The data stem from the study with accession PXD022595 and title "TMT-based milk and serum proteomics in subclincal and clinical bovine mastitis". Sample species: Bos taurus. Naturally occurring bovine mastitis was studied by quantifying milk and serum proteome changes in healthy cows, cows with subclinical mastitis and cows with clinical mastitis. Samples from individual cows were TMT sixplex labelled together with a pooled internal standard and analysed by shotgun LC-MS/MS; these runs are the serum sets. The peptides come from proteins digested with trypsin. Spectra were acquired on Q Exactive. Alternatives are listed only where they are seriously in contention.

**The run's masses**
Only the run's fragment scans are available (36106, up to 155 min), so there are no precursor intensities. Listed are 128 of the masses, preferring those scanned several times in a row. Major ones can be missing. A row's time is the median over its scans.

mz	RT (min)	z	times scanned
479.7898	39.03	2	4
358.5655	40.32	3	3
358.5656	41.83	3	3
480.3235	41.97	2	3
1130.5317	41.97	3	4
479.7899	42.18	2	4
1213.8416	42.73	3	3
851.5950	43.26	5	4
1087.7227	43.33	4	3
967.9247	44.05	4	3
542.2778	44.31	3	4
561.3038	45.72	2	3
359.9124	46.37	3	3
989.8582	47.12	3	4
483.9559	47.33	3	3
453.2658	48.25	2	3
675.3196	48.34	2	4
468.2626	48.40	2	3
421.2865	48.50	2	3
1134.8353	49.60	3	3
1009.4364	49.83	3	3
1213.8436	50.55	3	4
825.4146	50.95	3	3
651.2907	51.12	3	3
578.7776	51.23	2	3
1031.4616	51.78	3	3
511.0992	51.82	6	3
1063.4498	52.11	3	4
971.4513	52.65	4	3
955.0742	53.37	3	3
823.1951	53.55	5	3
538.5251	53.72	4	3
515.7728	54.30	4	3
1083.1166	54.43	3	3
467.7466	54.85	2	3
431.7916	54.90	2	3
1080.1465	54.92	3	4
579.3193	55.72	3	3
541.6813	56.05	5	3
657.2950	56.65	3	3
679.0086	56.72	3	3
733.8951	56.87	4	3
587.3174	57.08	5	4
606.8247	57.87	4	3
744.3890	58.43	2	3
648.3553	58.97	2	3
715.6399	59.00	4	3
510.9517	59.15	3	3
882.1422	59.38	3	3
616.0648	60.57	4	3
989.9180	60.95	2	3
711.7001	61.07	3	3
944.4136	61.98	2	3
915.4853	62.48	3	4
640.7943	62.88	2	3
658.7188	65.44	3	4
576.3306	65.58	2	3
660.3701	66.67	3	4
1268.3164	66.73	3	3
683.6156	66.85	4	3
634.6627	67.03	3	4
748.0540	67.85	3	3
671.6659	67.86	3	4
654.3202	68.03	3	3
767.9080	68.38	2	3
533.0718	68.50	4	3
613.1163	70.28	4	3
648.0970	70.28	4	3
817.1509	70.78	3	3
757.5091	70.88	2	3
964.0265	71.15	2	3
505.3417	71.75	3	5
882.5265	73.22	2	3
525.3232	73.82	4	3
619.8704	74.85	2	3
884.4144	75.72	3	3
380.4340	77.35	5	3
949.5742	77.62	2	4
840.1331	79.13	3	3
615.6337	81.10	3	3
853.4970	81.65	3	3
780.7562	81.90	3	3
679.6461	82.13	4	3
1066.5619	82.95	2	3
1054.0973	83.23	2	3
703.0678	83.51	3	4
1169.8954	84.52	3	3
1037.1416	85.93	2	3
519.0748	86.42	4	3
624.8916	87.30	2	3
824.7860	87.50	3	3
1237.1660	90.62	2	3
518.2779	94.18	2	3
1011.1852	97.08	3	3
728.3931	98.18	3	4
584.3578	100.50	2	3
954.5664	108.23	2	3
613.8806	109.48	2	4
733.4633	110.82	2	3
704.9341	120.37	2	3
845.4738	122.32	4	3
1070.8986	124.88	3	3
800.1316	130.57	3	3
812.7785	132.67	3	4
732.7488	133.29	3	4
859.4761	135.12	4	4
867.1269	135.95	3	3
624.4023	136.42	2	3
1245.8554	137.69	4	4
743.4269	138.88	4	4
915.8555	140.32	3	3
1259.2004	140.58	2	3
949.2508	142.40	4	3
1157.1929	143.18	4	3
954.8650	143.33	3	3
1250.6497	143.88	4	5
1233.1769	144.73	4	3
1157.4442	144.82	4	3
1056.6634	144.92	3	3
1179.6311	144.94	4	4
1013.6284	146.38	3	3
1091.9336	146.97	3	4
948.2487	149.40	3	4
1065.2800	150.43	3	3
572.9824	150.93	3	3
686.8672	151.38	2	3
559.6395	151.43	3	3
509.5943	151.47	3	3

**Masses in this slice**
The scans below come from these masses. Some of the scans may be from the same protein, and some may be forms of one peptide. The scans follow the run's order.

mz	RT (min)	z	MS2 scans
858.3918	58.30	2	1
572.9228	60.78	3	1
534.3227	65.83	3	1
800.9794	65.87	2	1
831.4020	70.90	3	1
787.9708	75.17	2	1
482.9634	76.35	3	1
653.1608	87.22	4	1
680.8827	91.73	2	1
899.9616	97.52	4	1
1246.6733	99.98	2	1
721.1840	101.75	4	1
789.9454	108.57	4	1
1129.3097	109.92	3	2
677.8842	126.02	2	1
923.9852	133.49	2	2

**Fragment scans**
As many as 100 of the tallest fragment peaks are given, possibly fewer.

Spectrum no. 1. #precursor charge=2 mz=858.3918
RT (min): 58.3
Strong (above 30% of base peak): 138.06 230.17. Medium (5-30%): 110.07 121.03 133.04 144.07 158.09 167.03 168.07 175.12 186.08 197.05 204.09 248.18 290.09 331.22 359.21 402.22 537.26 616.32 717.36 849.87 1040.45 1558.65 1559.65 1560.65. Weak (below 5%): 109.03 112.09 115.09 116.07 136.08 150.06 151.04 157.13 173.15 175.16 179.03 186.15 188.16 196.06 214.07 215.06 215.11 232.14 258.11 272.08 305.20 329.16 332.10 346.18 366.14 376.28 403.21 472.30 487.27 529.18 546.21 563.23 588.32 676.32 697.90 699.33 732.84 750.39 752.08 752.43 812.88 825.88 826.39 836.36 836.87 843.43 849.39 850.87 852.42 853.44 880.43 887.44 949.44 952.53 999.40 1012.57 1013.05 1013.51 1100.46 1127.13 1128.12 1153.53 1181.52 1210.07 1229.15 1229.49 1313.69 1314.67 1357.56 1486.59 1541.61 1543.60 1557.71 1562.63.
Ranking: {"[+229.1629]-EQETYC[+57.0215]IC[+57.0215]GNGR": "firm, 99%"}
From: Alpha-2-macroglobulin (A2M, Q7SIH1)
Peak labels: {"imm. R-NH3": 112.09, "imm. C(cam)": 133.04, "imm. Y": 136.08, "y1-NH3+": 158.09, "y1+": 175.12, "y2-NH3+": 215.11, "whole tag": 230.17, "y2+": 232.14, "y3-NH3+": 329.16, "a1+": 331.22, "C[+57.0215]GN internal": 332.10, "y3+": 346.18, "b1+": 359.21, "y4+": 403.21, "b2+": 487.27, "y5-NH3+": 546.21, "y5+": 563.23, "a3+": 588.32, "b3+": 616.32, "y6+": 676.32, "b4+": 717.36, "y7+": 836.36, "p-H2O++": 849.39, "p-NH3++": 849.87, "b5+": 880.43, "y8+": 999.40, "b6+": 1040.45, "y9+": 1100.46, "b7+": 1153.53, "y11+": 1357.56}

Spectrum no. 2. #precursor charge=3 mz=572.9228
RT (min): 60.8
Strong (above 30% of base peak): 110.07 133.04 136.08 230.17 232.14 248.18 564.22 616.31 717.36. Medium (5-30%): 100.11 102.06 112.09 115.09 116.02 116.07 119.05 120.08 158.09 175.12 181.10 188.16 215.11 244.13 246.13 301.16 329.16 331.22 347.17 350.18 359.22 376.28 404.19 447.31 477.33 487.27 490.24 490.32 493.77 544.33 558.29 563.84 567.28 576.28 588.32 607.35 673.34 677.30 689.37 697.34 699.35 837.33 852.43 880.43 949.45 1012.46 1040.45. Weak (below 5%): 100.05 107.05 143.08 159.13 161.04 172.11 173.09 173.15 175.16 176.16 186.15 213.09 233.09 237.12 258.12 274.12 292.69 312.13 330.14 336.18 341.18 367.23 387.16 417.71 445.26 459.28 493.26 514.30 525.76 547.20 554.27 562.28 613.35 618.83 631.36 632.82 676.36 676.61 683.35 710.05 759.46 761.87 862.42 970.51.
Compared with scan 1, the neutral mass is about 0.98 Da heavier. Recurring here: scan 1's b1+, b2+, b3+, b4+, b5+, b6+, y1+ and y2+. Moved by the same mass: scan 1's y3+ to 347.17, y4+ to 404.19, y5+ to 564.22, y6+ to 677.30, y7+ to 837.33.
Ranking: {"[+229.1629]-EQETYC[+57.0215]IC[+57.0215]GN[+0.9840]GR": "firm, 99%"}
From: Alpha-2-macroglobulin (A2M, Q7SIH1)
Peak labels: {"imm. E": 102.06, "imm. R-NH3": 112.09, "imm. C(cam)": 133.04, "imm. Y": 136.08, "y1-NH3+": 158.09, "y1+": 175.12, "y2-NH3+": 215.11, "whole tag": 230.17, "y2+": 232.14, "C[+57.0215]I-CO internal": 246.13, "C[+57.0215]I internal": 274.12, "y3-H2O+": 329.16, "y3-NH3+": 330.14, "a1+": 331.22, "y3+": 347.17, "b1+": 359.22, "y4-NH3+": 387.16, "y4+": 404.19, "a2+": 459.28, "b2+": 487.27, "y5-NH3+": 547.20, "y5+": 564.22, "a3+": 588.32, "b3+": 616.31, "y6+": 677.30, "a4+": 689.37, "b4-H2O+": 699.35, "b4+": 717.36, "y7+": 837.33, "a5+": 852.43, "b5-H2O+": 862.42, "b5+": 880.43, "a6+": 1012.46, "b6+": 1040.45}

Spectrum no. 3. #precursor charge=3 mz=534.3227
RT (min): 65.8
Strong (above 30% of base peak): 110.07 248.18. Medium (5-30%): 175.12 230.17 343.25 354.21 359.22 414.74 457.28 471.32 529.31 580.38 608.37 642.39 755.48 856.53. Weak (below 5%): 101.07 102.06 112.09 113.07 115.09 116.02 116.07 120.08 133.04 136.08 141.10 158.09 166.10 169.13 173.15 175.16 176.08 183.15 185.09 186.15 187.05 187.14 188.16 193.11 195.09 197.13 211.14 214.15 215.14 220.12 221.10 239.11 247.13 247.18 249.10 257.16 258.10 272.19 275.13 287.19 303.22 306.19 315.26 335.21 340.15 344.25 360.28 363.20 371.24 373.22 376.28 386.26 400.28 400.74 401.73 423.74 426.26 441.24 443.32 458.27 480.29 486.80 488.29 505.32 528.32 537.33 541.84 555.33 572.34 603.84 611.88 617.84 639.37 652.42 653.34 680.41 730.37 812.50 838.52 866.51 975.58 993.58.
Ranking: {"[+229.1629]-IQHHTLLASPVR": "firm, 99%"}
From: Alpha-2-macroglobulin (A2M, Q7SIH1)
Peak labels: {"imm. Q": 101.07, "imm. H": 110.07, "imm. R-NH3": 112.09, "y1-NH3+": 158.09, "PV-CO internal": 169.13, "y1+": 175.12, "SP internal": 185.09, "TL-CO internal": 187.14, "PV internal": 197.13, "TL internal": 215.14, "HT-H2O internal": 221.10, "whole tag": 230.17, "HT internal": 239.11, "HH-CO internal": 247.13, "y2-NH3+": 257.16, "HH internal": 275.13, "a1+": 315.26, "b1+": 343.25, "y3-NH3+": 354.21, "y3+": 371.24, "b4++": 373.22, "b5-H2O++": 414.74, "b5++": 423.74, "y4-NH3+": 441.24, "a2+": 443.32, "y4+": 458.27, "b2+": 471.32, "b6++": 480.29, "y9-H2O++": 488.29, "p-H2O+++": 528.32, "y5+": 529.31, "a3+": 580.38, "b3+": 608.37, "y6+": 642.39, "y7+": 755.48, "y8-H2O+": 838.52, "y8+": 856.53, "y9-H2O+": 975.58, "y9+": 993.58}

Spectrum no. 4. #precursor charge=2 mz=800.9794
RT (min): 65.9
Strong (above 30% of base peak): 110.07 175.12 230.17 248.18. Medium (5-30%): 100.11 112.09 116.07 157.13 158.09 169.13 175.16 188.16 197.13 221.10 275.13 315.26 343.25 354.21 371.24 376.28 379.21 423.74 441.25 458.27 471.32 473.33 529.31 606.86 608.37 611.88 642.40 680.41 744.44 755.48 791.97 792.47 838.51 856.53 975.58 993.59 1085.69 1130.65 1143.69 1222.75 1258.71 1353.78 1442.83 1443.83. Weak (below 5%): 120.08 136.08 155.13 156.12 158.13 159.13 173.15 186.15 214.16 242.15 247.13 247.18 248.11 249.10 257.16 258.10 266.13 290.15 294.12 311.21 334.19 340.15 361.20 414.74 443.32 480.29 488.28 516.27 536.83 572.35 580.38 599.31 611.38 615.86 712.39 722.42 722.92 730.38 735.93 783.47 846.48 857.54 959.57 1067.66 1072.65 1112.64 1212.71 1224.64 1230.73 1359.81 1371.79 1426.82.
The same neutral mass as scan 3, in a different charge state and at about the same time. Shared peaks include that scan's y1+, y3+, y4+, y5+, y6+, y7+, y8+ and y9+.
Ranking: {"[+229.1629]-IQHHTLLASPVR": "firm, 99%"}
From: Alpha-2-macroglobulin (A2M, Q7SIH1)
Peak labels: {"imm. H": 110.07, "imm. R-NH3": 112.09, "y1-NH3+": 158.09, "PV-CO internal": 169.13, "y1+": 175.12, "PV internal": 197.13, "whole tag": 230.17, "HH-CO internal": 247.13, "y2-NH3+": 257.16, "QH internal": 266.13, "HH internal": 275.13, "a1+": 315.26, "b1+": 343.25, "y3-NH3+": 354.21, "y3+": 371.24, "y4-NH3+": 441.25, "a2+": 443.32, "y4+": 458.27, "b2+": 471.32, "b6++": 480.29, "y5+": 529.31, "b7++": 536.83, "b8++": 572.35, "a3+": 580.38, "b9-H2O++": 606.86, "b3+": 608.37, "b9++": 615.86, "y6+": 642.40, "y7+": 755.48, "p-H2O++": 791.97, "p-NH3++": 792.47, "y8-H2O+": 838.51, "b5+": 846.48, "y8+": 856.53, "b6+": 959.57, "y9-H2O+": 975.58, "y9+": 993.59, "b7+": 1072.65, "y10-H2O+": 1112.64, "y10+": 1130.65, "b8+": 1143.69, "b9-H2O+": 1212.71, "b9+": 1230.73, "y11+": 1258.71}

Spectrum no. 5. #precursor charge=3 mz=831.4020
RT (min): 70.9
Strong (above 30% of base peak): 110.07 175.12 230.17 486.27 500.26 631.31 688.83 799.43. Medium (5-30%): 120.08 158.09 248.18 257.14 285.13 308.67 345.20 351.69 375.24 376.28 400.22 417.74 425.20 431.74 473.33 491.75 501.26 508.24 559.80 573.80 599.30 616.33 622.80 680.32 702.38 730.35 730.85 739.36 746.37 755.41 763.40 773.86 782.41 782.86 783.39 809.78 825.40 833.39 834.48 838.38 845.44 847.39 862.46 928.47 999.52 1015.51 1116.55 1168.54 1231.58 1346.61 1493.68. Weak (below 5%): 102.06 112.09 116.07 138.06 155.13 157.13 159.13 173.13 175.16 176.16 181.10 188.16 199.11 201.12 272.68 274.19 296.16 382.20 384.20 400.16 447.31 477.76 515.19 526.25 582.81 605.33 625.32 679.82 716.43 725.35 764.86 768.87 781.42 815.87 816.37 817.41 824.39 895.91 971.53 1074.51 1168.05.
Ranking: {"[+229.1629]-N[+0.9840]RDFVHFDDTSEPPTETVR": "firm, 99%"}
From: Alpha-2-macroglobulin (A2M, Q7SIH1)
Peak labels: {"imm. E": 102.06, "imm. H": 110.07, "imm. R-NH3": 112.09, "imm. F": 120.08, "y1-NH3+": 158.09, "TV-CO internal": 173.13, "y1+": 175.12, "PT-H2O internal": 181.10, "PT internal": 199.11, "TV internal": 201.12, "whole tag": 230.17, "HF-CO internal": 257.14, "y2+": 274.19, "HF internal": 285.13, "PPT internal": 296.16, "b3++": 308.67, "b1+": 345.20, "y6++": 351.69, "y3+": 375.24, "b4++": 382.20, "FVH internal": 384.20, "HFD internal": 400.16, "y7++": 400.22, "EPPT internal": 425.20, "b5++": 431.74, "y4-H2O+": 486.27, "b6-NH3++": 491.75, "b6++": 500.26, "HFDD internal": 515.19, "PPTET internal": 526.25, "b7++": 573.80, "b3-NH3+": 599.30, "y5+": 605.33, "b3+": 616.33, "b8-NH3++": 622.80, "PPTETV internal": 625.32, "b8++": 631.31, "b9-H2O++": 679.82, "b9-NH3++": 680.32, "b9++": 688.83, "y6+": 702.38, "b10-H2O++": 730.35, "b10-H2O++ 13C": 730.85, "b10++": 739.36, "b4-NH3+": 746.37, "b4+": 763.40, "b11-H2O++": 773.86, "y7-H2O+": 781.42, "y7-NH3+": 782.41, "b11++": 782.86, "y7+": 799.43, "y14++": 815.87, "p-H2O+++": 825.40, "b12-H2O++": 838.38, "b5-NH3+": 845.44, "b12++": 847.39, "b5+": 862.46, "b13++": 895.91, "y8+": 928.47, "a6+": 971.53, "b6+": 999.52, "y9+": 1015.51, "y18++": 1074.51, "y10+": 1116.55, "y11+": 1231.58, "y12+": 1346.61, "y13+": 1493.68}

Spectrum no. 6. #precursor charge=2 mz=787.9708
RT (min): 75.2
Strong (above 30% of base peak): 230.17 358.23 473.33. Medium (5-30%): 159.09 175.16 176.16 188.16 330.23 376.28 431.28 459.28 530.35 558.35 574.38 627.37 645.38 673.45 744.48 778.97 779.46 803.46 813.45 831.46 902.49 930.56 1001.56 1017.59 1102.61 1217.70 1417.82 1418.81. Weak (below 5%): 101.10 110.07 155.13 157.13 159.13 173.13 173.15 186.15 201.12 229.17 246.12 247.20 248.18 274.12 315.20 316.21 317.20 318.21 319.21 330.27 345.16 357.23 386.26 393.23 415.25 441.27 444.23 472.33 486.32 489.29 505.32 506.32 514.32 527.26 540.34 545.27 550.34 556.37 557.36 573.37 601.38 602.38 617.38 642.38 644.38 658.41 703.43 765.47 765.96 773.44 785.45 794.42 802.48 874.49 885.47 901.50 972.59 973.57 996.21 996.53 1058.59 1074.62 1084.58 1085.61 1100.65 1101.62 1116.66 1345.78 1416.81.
Ranking: {"[+229.1629]-QTVSWAVTPK[+229.1629]": "firm, 99%"}
From: Alpha-2-macroglobulin (A2M, Q7SIH1)
Peak labels: {"imm. W": 159.09, "TV-CO internal": 173.13, "TV internal": 201.12, "whole tag": 230.17, "SW-CO internal": 246.12, "SW internal": 274.12, "a1+": 330.23, "SWA internal": 345.16, "b1+": 358.23, "y1+": 376.28, "a2+": 431.28, "b2-H2O+": 441.27, "VSWA internal": 444.23, "b2+": 459.28, "y2+": 473.33, "a3+": 530.35, "b3-H2O+": 540.34, "y3-H2O+": 556.37, "y3-NH3+": 557.36, "b3+": 558.35, "y3+": 574.38, "a4+": 617.38, "b4-H2O+": 627.37, "b4+": 645.38, "y4+": 673.45, "y5+": 744.48, "p-H2O++": 778.97, "p-NH3++": 779.46, "a5+": 803.46, "b5-H2O+": 813.45, "b5+": 831.46, "b6-NH3+": 885.47, "b6+": 902.49, "y6+": 930.56, "a7+": 973.57, "b7+": 1001.56, "y7+": 1017.59, "a8+": 1074.62, "b8+": 1102.61, "y8+": 1116.66, "y9+": 1217.70}

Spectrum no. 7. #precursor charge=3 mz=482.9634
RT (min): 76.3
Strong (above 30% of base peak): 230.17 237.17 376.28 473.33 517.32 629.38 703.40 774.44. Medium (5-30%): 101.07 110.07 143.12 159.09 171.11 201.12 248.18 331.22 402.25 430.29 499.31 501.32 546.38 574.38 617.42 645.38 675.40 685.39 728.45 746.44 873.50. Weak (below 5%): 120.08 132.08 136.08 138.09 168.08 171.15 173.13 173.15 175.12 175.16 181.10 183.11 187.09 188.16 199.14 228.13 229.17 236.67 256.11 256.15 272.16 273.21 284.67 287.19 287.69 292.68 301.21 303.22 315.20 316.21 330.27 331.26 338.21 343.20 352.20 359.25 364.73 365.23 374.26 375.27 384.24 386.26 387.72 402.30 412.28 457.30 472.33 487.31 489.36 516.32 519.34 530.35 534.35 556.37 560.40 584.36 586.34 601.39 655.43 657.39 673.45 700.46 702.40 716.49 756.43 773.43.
Compared with scan 6, this peptide measures about 128.06 Da lighter. Shared peaks include that scan's y1+, y2+ and y3+. Moved by the same mass: that scan's b2+ to 331.22 (b1+ here), b3+ to 430.29 (b2+ here), b4+ to 517.32 (b3+ here), b5+ to 703.40 (b4+ here), b6+ to 774.44 (b5+ here).
Ranking: {"[+229.1629]-TVSWAVTPK[+229.1629]": "firm, 99%"}
From: Alpha-2-macroglobulin (A2M, Q7SIH1)
Peak labels: {"AV-CO internal": 143.12, "imm. W": 159.09, "AV internal": 171.11, "VT-CO internal": 173.13, "VT-H2O internal": 183.11, "VT internal": 201.12, "whole tag": 230.17, "y2++": 237.17, "AVT internal": 272.16, "y3++": 287.69, "a1+": 303.22, "b1+": 331.22, "y1-NH3+": 359.25, "y1+": 376.28, "a2+": 402.30, "b2-H2O+": 412.28, "b2+": 430.29, "y2+": 473.33, "b3-H2O+": 499.31, "b3+": 517.32, "y3-H2O+": 556.37, "y3+": 574.38, "y4-H2O+": 655.43, "a4+": 675.40, "b4-H2O+": 685.39, "b4+": 703.40, "a5+": 746.44, "b5-H2O+": 756.43, "b5+": 774.44, "b6+": 873.50}
Apparently also in the isolation window: [+229.1629]-ATVQVVAGLK[+229.1629] (3+), giving y2+ 489.36, b3+ 501.32, y3+ 546.38, y4+ 617.42, b4+ 629.38, y5+ 716.49, b5+ 728.45

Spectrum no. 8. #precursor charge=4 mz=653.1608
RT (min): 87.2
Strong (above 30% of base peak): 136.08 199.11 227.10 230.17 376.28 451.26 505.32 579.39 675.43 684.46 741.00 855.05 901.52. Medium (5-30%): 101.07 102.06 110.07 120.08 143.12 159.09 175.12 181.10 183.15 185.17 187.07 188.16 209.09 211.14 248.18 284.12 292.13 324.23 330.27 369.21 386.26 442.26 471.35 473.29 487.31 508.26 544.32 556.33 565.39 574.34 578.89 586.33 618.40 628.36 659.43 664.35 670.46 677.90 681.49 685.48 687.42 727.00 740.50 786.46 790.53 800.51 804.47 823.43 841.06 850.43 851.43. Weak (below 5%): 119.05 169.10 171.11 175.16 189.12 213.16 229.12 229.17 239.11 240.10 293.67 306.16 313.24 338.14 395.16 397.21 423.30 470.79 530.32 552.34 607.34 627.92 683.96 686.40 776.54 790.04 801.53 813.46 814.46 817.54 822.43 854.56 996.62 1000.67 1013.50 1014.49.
Ranking: {"[+229.1629]-KDTIIK[+229.1629]PLLVEPEGLEK[+229.1629]": "tentative, 50%", "K[+229.1629]DTIIK[+229.1629]PLLVEPEGLEK[+229.1629]": "tentative, 50%"}
These differ only in where the modification sits.
From: Alpha-2-macroglobulin (A2M, Q7SIH1)
Peak labels, assuming the first: {"imm. E": 102.06, "GL-CO internal": 143.12, "GL internal": 171.11, "PL-CO internal": 183.15, "LV-CO internal": 185.17, "EG internal": 187.07, "EP-CO internal": 199.11, "EP-H2O internal": 209.09, "PL internal": 211.14, "LV internal": 213.16, "EP internal": 227.10, "VE internal": 229.12, "whole tag": 230.17, "PEG internal": 284.12, "PLL internal": 324.23, "a1+": 330.27, "y1+": 376.28, "PEGL internal": 397.21, "PLLV internal": 423.30, "y6-H2O++": 442.26, "y6++": 451.26, "IK[+229.1629] internal": 471.35, "b2+": 473.29, "y2-H2O+": 487.31, "y2+": 505.32, "PLLVE internal": 552.34, "b3-H2O+": 556.33, "b3+": 574.34, "b6++": 579.39, "y3+": 618.40, "a4+": 659.43, "y4+": 675.43, "IIK[+229.1629]P internal": 681.49, "b8++": 684.46, "b4+": 687.42, "b9++": 741.00, "y5-H2O+": 786.46, "b10++": 790.53, "b5+": 800.51, "y5+": 804.47, "b11++": 855.05, "y6+": 901.52, "b14++": 996.62}

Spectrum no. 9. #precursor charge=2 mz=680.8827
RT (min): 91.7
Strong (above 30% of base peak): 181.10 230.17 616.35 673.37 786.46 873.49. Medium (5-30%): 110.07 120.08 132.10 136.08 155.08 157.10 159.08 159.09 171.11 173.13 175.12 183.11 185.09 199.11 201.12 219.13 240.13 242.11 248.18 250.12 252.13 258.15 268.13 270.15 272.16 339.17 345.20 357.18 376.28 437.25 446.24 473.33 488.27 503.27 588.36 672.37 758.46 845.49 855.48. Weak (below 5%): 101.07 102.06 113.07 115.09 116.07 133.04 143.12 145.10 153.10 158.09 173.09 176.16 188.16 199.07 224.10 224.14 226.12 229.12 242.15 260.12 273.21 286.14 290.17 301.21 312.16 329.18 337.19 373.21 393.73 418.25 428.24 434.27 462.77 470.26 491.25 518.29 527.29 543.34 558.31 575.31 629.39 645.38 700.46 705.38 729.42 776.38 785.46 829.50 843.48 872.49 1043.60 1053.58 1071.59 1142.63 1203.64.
Ranking: {"[+229.1629]-DTGLGLSPTASL": "firm, 99%"}
From: Alpha-2-macroglobulin (A2M, Q7SIH1)
Peak labels: {"y1+": 132.10, "GL-CO internal": 143.12, "TA-CO internal": 145.10, "TA-H2O internal": 155.08, "SP-CO internal": 157.10, "TG internal": 159.08, "GL internal": 171.11, "TA internal": 173.09, "PT-H2O internal": 181.10, "SP internal": 185.09, "PT internal": 199.11, "y2-H2O+": 201.12, "y2+": 219.13, "whole tag": 230.17, "GLS-H2O internal": 240.13, "TAS-H2O internal": 242.11, "PTA-H2O internal": 252.13, "GLS internal": 258.15, "TAS internal": 260.12, "SPT-H2O internal": 268.13, "PTA internal": 270.15, "y3-H2O+": 272.16, "SPT internal": 286.14, "y3+": 290.17, "TGLG internal": 329.18, "b1+": 345.20, "SPTA internal": 357.18, "y4-H2O+": 373.21, "a2+": 418.25, "b2+": 446.24, "y5-H2O+": 470.26, "y5+": 488.27, "b3+": 503.27, "y6+": 575.31, "a4+": 588.36, "b4+": 616.35, "a5+": 645.38, "p-NH3++": 672.37, "b5+": 673.37, "a6+": 758.46, "b6+": 786.46, "a7+": 845.49, "b7-H2O+": 855.48, "b7+": 873.49, "a9+": 1043.60, "b9-H2O+": 1053.58, "b9+": 1071.59, "b10+": 1142.63}

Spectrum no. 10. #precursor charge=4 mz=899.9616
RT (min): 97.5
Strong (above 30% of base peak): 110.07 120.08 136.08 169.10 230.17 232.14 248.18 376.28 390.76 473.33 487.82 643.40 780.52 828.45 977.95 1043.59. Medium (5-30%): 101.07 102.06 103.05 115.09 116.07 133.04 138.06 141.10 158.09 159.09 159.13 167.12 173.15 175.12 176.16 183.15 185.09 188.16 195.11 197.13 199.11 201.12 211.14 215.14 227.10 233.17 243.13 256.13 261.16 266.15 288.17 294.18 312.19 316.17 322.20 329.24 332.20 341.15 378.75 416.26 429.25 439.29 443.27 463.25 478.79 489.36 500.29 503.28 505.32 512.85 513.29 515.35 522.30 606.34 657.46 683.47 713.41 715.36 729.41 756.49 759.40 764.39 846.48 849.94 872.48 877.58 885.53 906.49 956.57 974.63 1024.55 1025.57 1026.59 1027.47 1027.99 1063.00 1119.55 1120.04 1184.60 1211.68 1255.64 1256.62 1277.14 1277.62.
Ranking: {"[+229.1629]-VSVQLEASPAFLAVPEK[+229.1629]EQETYCICGNGR": "good, 90%"}
From: Alpha-2-macroglobulin (A2M, Q7SIH1)
Peak labels: {"imm. Q": 101.07, "imm. E": 102.06, "imm. F": 120.08, "imm. Y": 136.08, "y1-NH3+": 158.09, "y1+": 175.12, "whole tag": 230.17, "y2+": 232.14, "ASP internal": 256.13, "PAF internal": 316.17, "b1+": 329.24, "AFL internal": 332.20, "b2+": 416.26, "PAFL internal": 429.25, "PAFLA internal": 500.29, "b3+": 515.35, "b4+": 643.40, "PEK[+229.1629]E internal": 713.41, "b5+": 756.49, "b6+": 885.53, "b7+": 956.57, "b8-H2O+": 1025.57, "y16++": 1027.99, "b8+": 1043.59, "y18++": 1120.04, "y19-H2O++": 1184.60, "b10+": 1211.68, "y21++": 1277.62}

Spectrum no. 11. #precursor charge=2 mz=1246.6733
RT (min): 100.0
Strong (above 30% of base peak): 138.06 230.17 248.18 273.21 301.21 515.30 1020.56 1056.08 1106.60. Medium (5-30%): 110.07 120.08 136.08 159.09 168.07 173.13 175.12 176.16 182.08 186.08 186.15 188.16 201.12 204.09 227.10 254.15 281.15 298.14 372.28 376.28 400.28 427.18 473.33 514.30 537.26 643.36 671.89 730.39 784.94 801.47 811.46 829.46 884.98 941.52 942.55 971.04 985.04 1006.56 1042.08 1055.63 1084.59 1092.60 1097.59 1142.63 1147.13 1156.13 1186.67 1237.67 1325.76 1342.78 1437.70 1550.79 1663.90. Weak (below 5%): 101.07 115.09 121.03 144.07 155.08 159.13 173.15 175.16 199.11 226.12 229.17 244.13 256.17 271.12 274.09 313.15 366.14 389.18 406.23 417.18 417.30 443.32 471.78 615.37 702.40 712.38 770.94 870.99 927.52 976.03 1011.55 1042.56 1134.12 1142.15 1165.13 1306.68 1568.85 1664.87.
Ranking: {"[+229.1629]-AVDQSVLLMRPEAELSAATVY": "firm, 99%"}
From: Alpha-2-macroglobulin (A2M, Q7SIH1)
Peak labels: {"imm. Q": 101.07, "imm. Y": 136.08, "LS-CO internal": 173.13, "y1+": 182.08, "PE-CO internal": 199.11, "LS internal": 201.12, "AAT-H2O internal": 226.12, "PE internal": 227.10, "whole tag": 230.17, "AAT internal": 244.13, "a1+": 273.21, "y2+": 281.15, "PEA internal": 298.14, "b1+": 301.21, "a2+": 372.28, "b2+": 400.28, "PEAE internal": 427.18, "b3+": 515.30, "a4+": 615.37, "b4+": 643.36, "b10++": 671.89, "a5+": 702.40, "b5-H2O+": 712.38, "b5+": 730.39, "b12++": 784.94, "a6+": 801.47, "b6-H2O+": 811.46, "b6+": 829.46, "b14++": 884.98, "b15++": 941.52, "b7+": 942.55, "b16-H2O++": 976.03, "b16++": 985.04, "b17-H2O++": 1011.55, "b17++": 1020.56, "b8+": 1055.63, "b18++": 1056.08, "b19-H2O++": 1097.59, "b19++": 1106.60, "b20-H2O++": 1147.13, "b20++": 1156.13, "b9+": 1186.67, "p-H2O++": 1237.67, "y12+": 1306.68, "b10-NH3+": 1325.76, "b10+": 1342.78, "y13+": 1437.70, "y14+": 1550.79}

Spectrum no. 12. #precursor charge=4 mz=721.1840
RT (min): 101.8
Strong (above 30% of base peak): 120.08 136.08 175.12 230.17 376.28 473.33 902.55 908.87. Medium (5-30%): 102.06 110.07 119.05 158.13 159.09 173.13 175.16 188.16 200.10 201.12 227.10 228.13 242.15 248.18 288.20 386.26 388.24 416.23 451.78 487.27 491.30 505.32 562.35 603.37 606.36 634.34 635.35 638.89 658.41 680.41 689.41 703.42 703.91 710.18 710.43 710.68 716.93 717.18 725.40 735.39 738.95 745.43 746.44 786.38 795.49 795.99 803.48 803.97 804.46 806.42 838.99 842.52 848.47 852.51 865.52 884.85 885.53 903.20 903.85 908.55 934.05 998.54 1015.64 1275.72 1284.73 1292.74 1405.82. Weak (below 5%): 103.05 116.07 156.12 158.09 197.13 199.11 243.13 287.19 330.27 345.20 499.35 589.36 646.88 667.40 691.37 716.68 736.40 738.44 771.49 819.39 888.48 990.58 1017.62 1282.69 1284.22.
Ranking: {"[+229.1629]-GEAFTLK[+229.1629]ATVLNYLPK[+229.1629]C[+57.0215]IR": "firm, 99%"}
From: Alpha-2-macroglobulin (A2M, Q7SIH1)
Peak labels: {"imm. E": 102.06, "imm. F": 120.08, "imm. Y": 136.08, "y1-NH3+": 158.09, "TV-CO internal": 173.13, "y1+": 175.12, "TV internal": 201.12, "LN internal": 228.13, "whole tag": 230.17, "b1+": 287.19, "y2+": 288.20, "a2+": 388.24, "b2+": 416.23, "y5++": 451.78, "b3+": 487.27, "b7++": 603.37, "b4+": 634.34, "b8++": 638.89, "y8++": 646.88, "b9-H2O++": 680.41, "b9++": 689.41, "y9++": 703.42, "p-H2O++++": 716.68, "p-NH3++++": 716.93, "p-NH3++++ 13C": 717.18, "b5+": 735.39, "b10++": 738.95, "b11++": 795.49, "b11++ 13C": 795.99, "y11++": 803.48, "y12++": 838.99, "b6+": 848.47, "b12++": 852.51, "b17+++": 865.52, "y5-NH3+": 885.53, "y5+": 902.55, "b18+++": 903.20, "b13++": 934.05, "b14++": 990.58, "y6+": 1015.64, "y13++": 1017.62, "y8-NH3+": 1275.72, "y8+": 1292.74, "y9+": 1405.82}

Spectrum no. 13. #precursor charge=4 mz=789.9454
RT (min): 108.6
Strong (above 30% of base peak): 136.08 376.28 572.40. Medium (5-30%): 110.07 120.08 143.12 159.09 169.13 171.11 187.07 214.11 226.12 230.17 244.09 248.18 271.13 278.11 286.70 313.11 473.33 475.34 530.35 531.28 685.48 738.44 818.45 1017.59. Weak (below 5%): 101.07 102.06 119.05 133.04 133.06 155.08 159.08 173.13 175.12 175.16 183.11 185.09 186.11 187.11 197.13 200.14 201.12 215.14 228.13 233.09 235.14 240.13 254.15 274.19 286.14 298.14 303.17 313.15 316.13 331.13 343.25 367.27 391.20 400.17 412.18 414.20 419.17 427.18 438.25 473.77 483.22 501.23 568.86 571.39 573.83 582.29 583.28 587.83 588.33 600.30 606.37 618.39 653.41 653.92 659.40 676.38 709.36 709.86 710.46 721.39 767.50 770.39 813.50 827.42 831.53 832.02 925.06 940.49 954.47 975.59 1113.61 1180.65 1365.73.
Ranking: {"AVDQSVLLMRPEAELSAATVYNLLPVK[+229.1629]": "good, 90%"}
From: Alpha-2-macroglobulin (A2M, Q7SIH1)
Peak labels: {"imm. Q": 101.07, "imm. E": 102.06, "imm. Y": 136.08, "a2+": 143.12, "SA internal": 159.08, "PV-CO internal": 169.13, "b2+": 171.11, "LS-CO internal": 173.13, "LS-H2O internal": 183.11, "SV internal": 187.11, "PV internal": 197.13, "NL-CO internal": 200.14, "LS internal": 201.12, "NL internal": 228.13, "whole tag": 230.17, "DQ internal": 244.09, "YN internal": 278.11, "b3+": 286.14, "y3++": 286.70, "PEA internal": 298.14, "DQS-H2O internal": 313.11, "DQS internal": 331.13, "y1+": 376.28, "YNL internal": 391.20, "b4+": 414.20, "PEAE internal": 427.18, "y2+": 475.34, "b5-H2O+": 483.22, "b5+": 501.23, "y3+": 572.40, "b6-H2O+": 582.29, "b6+": 600.30, "y4+": 685.48, "b14++": 770.39, "b10+": 1113.61}

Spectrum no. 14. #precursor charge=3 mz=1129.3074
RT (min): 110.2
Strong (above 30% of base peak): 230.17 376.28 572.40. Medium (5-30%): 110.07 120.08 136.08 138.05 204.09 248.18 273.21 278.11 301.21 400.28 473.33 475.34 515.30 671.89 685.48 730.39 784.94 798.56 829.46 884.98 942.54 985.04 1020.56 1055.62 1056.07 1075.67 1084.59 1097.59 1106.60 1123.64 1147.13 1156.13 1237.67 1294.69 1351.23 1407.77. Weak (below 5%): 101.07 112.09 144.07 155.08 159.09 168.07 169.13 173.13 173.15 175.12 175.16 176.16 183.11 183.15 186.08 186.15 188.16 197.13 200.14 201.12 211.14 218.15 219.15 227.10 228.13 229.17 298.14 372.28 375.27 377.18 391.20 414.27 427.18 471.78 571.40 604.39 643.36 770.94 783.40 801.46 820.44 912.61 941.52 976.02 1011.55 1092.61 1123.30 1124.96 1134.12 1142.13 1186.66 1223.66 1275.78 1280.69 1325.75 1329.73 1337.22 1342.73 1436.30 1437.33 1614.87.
Relative to scan 13, this peptide measures about 229.15 Da heavier. The peaks in common include that scan's y1+, y2+, y3+ and y4+. Shifted by that mass, divided by the ion's charge: that scan's b4+ to 643.36, b5+ to 730.39, b6+ to 829.46, b14++ to 884.98.
Ranking: {"[+229.1629]-AVDQSVLLMRPEAELSAATVYNLLPVK[+229.1629]": "firm, 99%"}
From: Alpha-2-macroglobulin (A2M, Q7SIH1)
Peak labels: {"imm. Q": 101.07, "imm. R-NH3": 112.09, "imm. Y": 136.08, "PV-CO internal": 169.13, "LS-CO internal": 173.13, "LS-H2O internal": 183.11, "LP-CO internal": 183.15, "PV internal": 197.13, "NL-CO internal": 200.14, "LS internal": 201.12, "LP internal": 211.14, "PE internal": 227.10, "NL internal": 228.13, "whole tag": 230.17, "a1+": 273.21, "YN internal": 278.11, "PEA internal": 298.14, "b1+": 301.21, "a2+": 372.28, "y1+": 376.28, "VYN internal": 377.18, "YNL internal": 391.20, "b2+": 400.28, "PEAE internal": 427.18, "y2+": 475.34, "b3+": 515.30, "y3+": 572.40, "b4+": 643.36, "b10++": 671.89, "y4+": 685.48, "b5+": 730.39, "b12++": 784.94, "y5+": 798.56, "b6+": 829.46, "b14++": 884.98, "y6+": 912.61, "b15++": 941.52, "b7+": 942.54, "b16-H2O++": 976.02, "b16++": 985.04, "b17-H2O++": 1011.55, "b17++": 1020.56, "b8+": 1055.62, "b18++": 1056.07, "y7+": 1075.67, "b19-H2O++": 1097.59, "b19++": 1106.60, "p-H2O+++": 1123.30, "p-NH3+++": 1123.64, "b20-H2O++": 1147.13, "b20++": 1156.13, "b9+": 1186.66, "b21++": 1237.67, "y9+": 1275.78, "b22++": 1294.69, "b10-NH3+": 1325.75, "b23++": 1351.23, "b24++": 1407.77, "y24++": 1436.30}

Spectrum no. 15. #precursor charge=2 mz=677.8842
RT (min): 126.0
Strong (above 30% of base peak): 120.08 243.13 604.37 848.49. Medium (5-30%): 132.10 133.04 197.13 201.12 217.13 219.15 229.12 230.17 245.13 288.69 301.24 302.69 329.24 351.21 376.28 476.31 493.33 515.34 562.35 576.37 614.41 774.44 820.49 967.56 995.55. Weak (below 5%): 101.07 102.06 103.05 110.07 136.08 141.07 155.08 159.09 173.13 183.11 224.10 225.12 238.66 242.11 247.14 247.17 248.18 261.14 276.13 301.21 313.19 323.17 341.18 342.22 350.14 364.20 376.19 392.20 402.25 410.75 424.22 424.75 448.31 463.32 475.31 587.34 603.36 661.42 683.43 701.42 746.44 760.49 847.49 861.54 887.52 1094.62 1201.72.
Ranking: {"[+229.1629]-VFQPFFVEL": "firm, 99%"}
From: Alpha-2-macroglobulin (A2M, Q7SIH1)
Peak labels: {"imm. Q": 101.07, "imm. E": 102.06, "imm. F": 120.08, "y1+": 132.10, "VE-CO internal": 201.12, "PF-CO internal": 217.13, "FV-CO internal": 219.15, "VE internal": 229.12, "whole tag": 230.17, "y2-H2O+": 243.13, "PF internal": 245.13, "FV internal": 247.14, "y2+": 261.14, "FQ internal": 276.13, "a1+": 301.24, "b1+": 329.24, "PFF internal": 392.20, "a2+": 448.31, "b2+": 476.31, "a3+": 576.37, "b3-NH3+": 587.34, "b3+": 604.37, "b4+": 701.42, "a5+": 820.49, "b5+": 848.49, "a6+": 967.56, "b6+": 995.55, "b7+": 1094.62}

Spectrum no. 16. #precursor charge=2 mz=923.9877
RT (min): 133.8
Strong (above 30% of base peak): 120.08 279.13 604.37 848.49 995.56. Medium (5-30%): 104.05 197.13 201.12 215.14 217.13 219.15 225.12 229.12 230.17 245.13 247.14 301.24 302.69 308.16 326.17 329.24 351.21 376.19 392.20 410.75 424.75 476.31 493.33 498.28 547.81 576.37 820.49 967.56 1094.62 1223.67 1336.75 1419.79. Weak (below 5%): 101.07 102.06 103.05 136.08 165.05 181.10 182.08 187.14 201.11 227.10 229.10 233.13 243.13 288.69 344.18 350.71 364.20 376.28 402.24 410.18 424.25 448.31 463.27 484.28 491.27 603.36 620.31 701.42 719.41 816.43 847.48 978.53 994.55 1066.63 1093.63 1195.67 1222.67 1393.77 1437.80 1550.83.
Relative to scan 15, this peptide measures about 492.21 Da heavier. Shared peaks include that scan's b1+, b2+, b3+, b4+, b5+, b6+ and b7+.
Ranking: {"[+229.1629]-VFQPFFVELTMPY": "firm, 99%"}
From: Alpha-2-macroglobulin (A2M, Q7SIH1)
Peak labels: {"imm. Q": 101.07, "imm. E": 102.06, "imm. M": 104.05, "imm. F": 120.08, "imm. Y": 136.08, "y1+": 182.08, "LT-CO internal": 187.14, "LT-H2O internal": 197.13, "MP-CO internal": 201.11, "VE-CO internal": 201.12, "LT internal": 215.14, "PF-CO internal": 217.13, "FV-CO internal": 219.15, "EL-H2O internal": 225.12, "MP internal": 229.10, "VE internal": 229.12, "whole tag": 230.17, "EL internal": 243.13, "PF internal": 245.13, "FV internal": 247.14, "y2+": 279.13, "a1+": 301.24, "ELT-H2O internal": 326.17, "b1+": 329.24, "ELT internal": 344.18, "FVE internal": 376.19, "PFF internal": 392.20, "y3+": 410.18, "a2+": 448.31, "b2+": 476.31, "PFFV internal": 491.27, "a3+": 576.37, "b3+": 604.37, "PFFVE internal": 620.31, "b4+": 701.42, "a5+": 820.49, "b5+": 848.49, "a6+": 967.56, "b6-NH3+": 978.53, "b6+": 995.56, "a7+": 1066.63, "b7+": 1094.62, "a8+": 1195.67, "b8+": 1223.67, "b9+": 1336.75, "b10-H2O+": 1419.79, "b10+": 1437.80, "b11-H2O+": 1550.83}

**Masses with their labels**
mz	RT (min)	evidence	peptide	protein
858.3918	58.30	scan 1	[+229.1629]-EQETYC[+57.0215]IC[+57.0215]GNGR	A2M
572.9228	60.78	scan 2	[+229.1629]-EQETYC[+57.0215]IC[+57.0215]GN[+0.9840]GR	A2M
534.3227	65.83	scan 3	[+229.1629]-IQHHTLLASPVR	A2M
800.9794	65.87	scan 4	[+229.1629]-IQHHTLLASPVR	A2M
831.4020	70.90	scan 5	[+229.1629]-N[+0.9840]RDFVHFDDTSEPPTETVR	A2M
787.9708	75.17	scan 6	[+229.1629]-QTVSWAVTPK[+229.1629]	A2M
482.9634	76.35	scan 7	[+229.1629]-TVSWAVTPK[+229.1629]	A2M
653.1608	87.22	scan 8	[+229.1629]-KDTIIK[+229.1629]PLLVEPEGLEK[+229.1629] (site uncertain)	A2M
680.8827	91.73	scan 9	[+229.1629]-DTGLGLSPTASL	A2M
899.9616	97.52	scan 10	[+229.1629]-VSVQLEASPAFLAVPEK[+229.1629]EQETYCICGNGR	A2M
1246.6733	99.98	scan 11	[+229.1629]-AVDQSVLLMRPEAELSAATVY	A2M
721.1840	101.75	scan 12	[+229.1629]-GEAFTLK[+229.1629]ATVLNYLPK[+229.1629]C[+57.0215]IR	A2M
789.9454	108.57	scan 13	AVDQSVLLMRPEAELSAATVYNLLPVK[+229.1629]	A2M
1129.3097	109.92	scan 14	[+229.1629]-AVDQSVLLMRPEAELSAATVYNLLPVK[+229.1629]	A2M
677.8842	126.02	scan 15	[+229.1629]-VFQPFFVEL	A2M
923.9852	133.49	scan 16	[+229.1629]-VFQPFFVELTMPY	A2M

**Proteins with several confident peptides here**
- Scans 1, 2, 3, 4, 5, 6, 7, 8, 9, 10, 11, 12, 13, 14, 15 and 16: 13 peptides of Alpha-2-macroglobulin (A2M, Q7SIH1). These scans cover residues 599-625, 699-710, 716-734, 777-788, 790-802, 807-864 and 897-913 of its 1510 residues.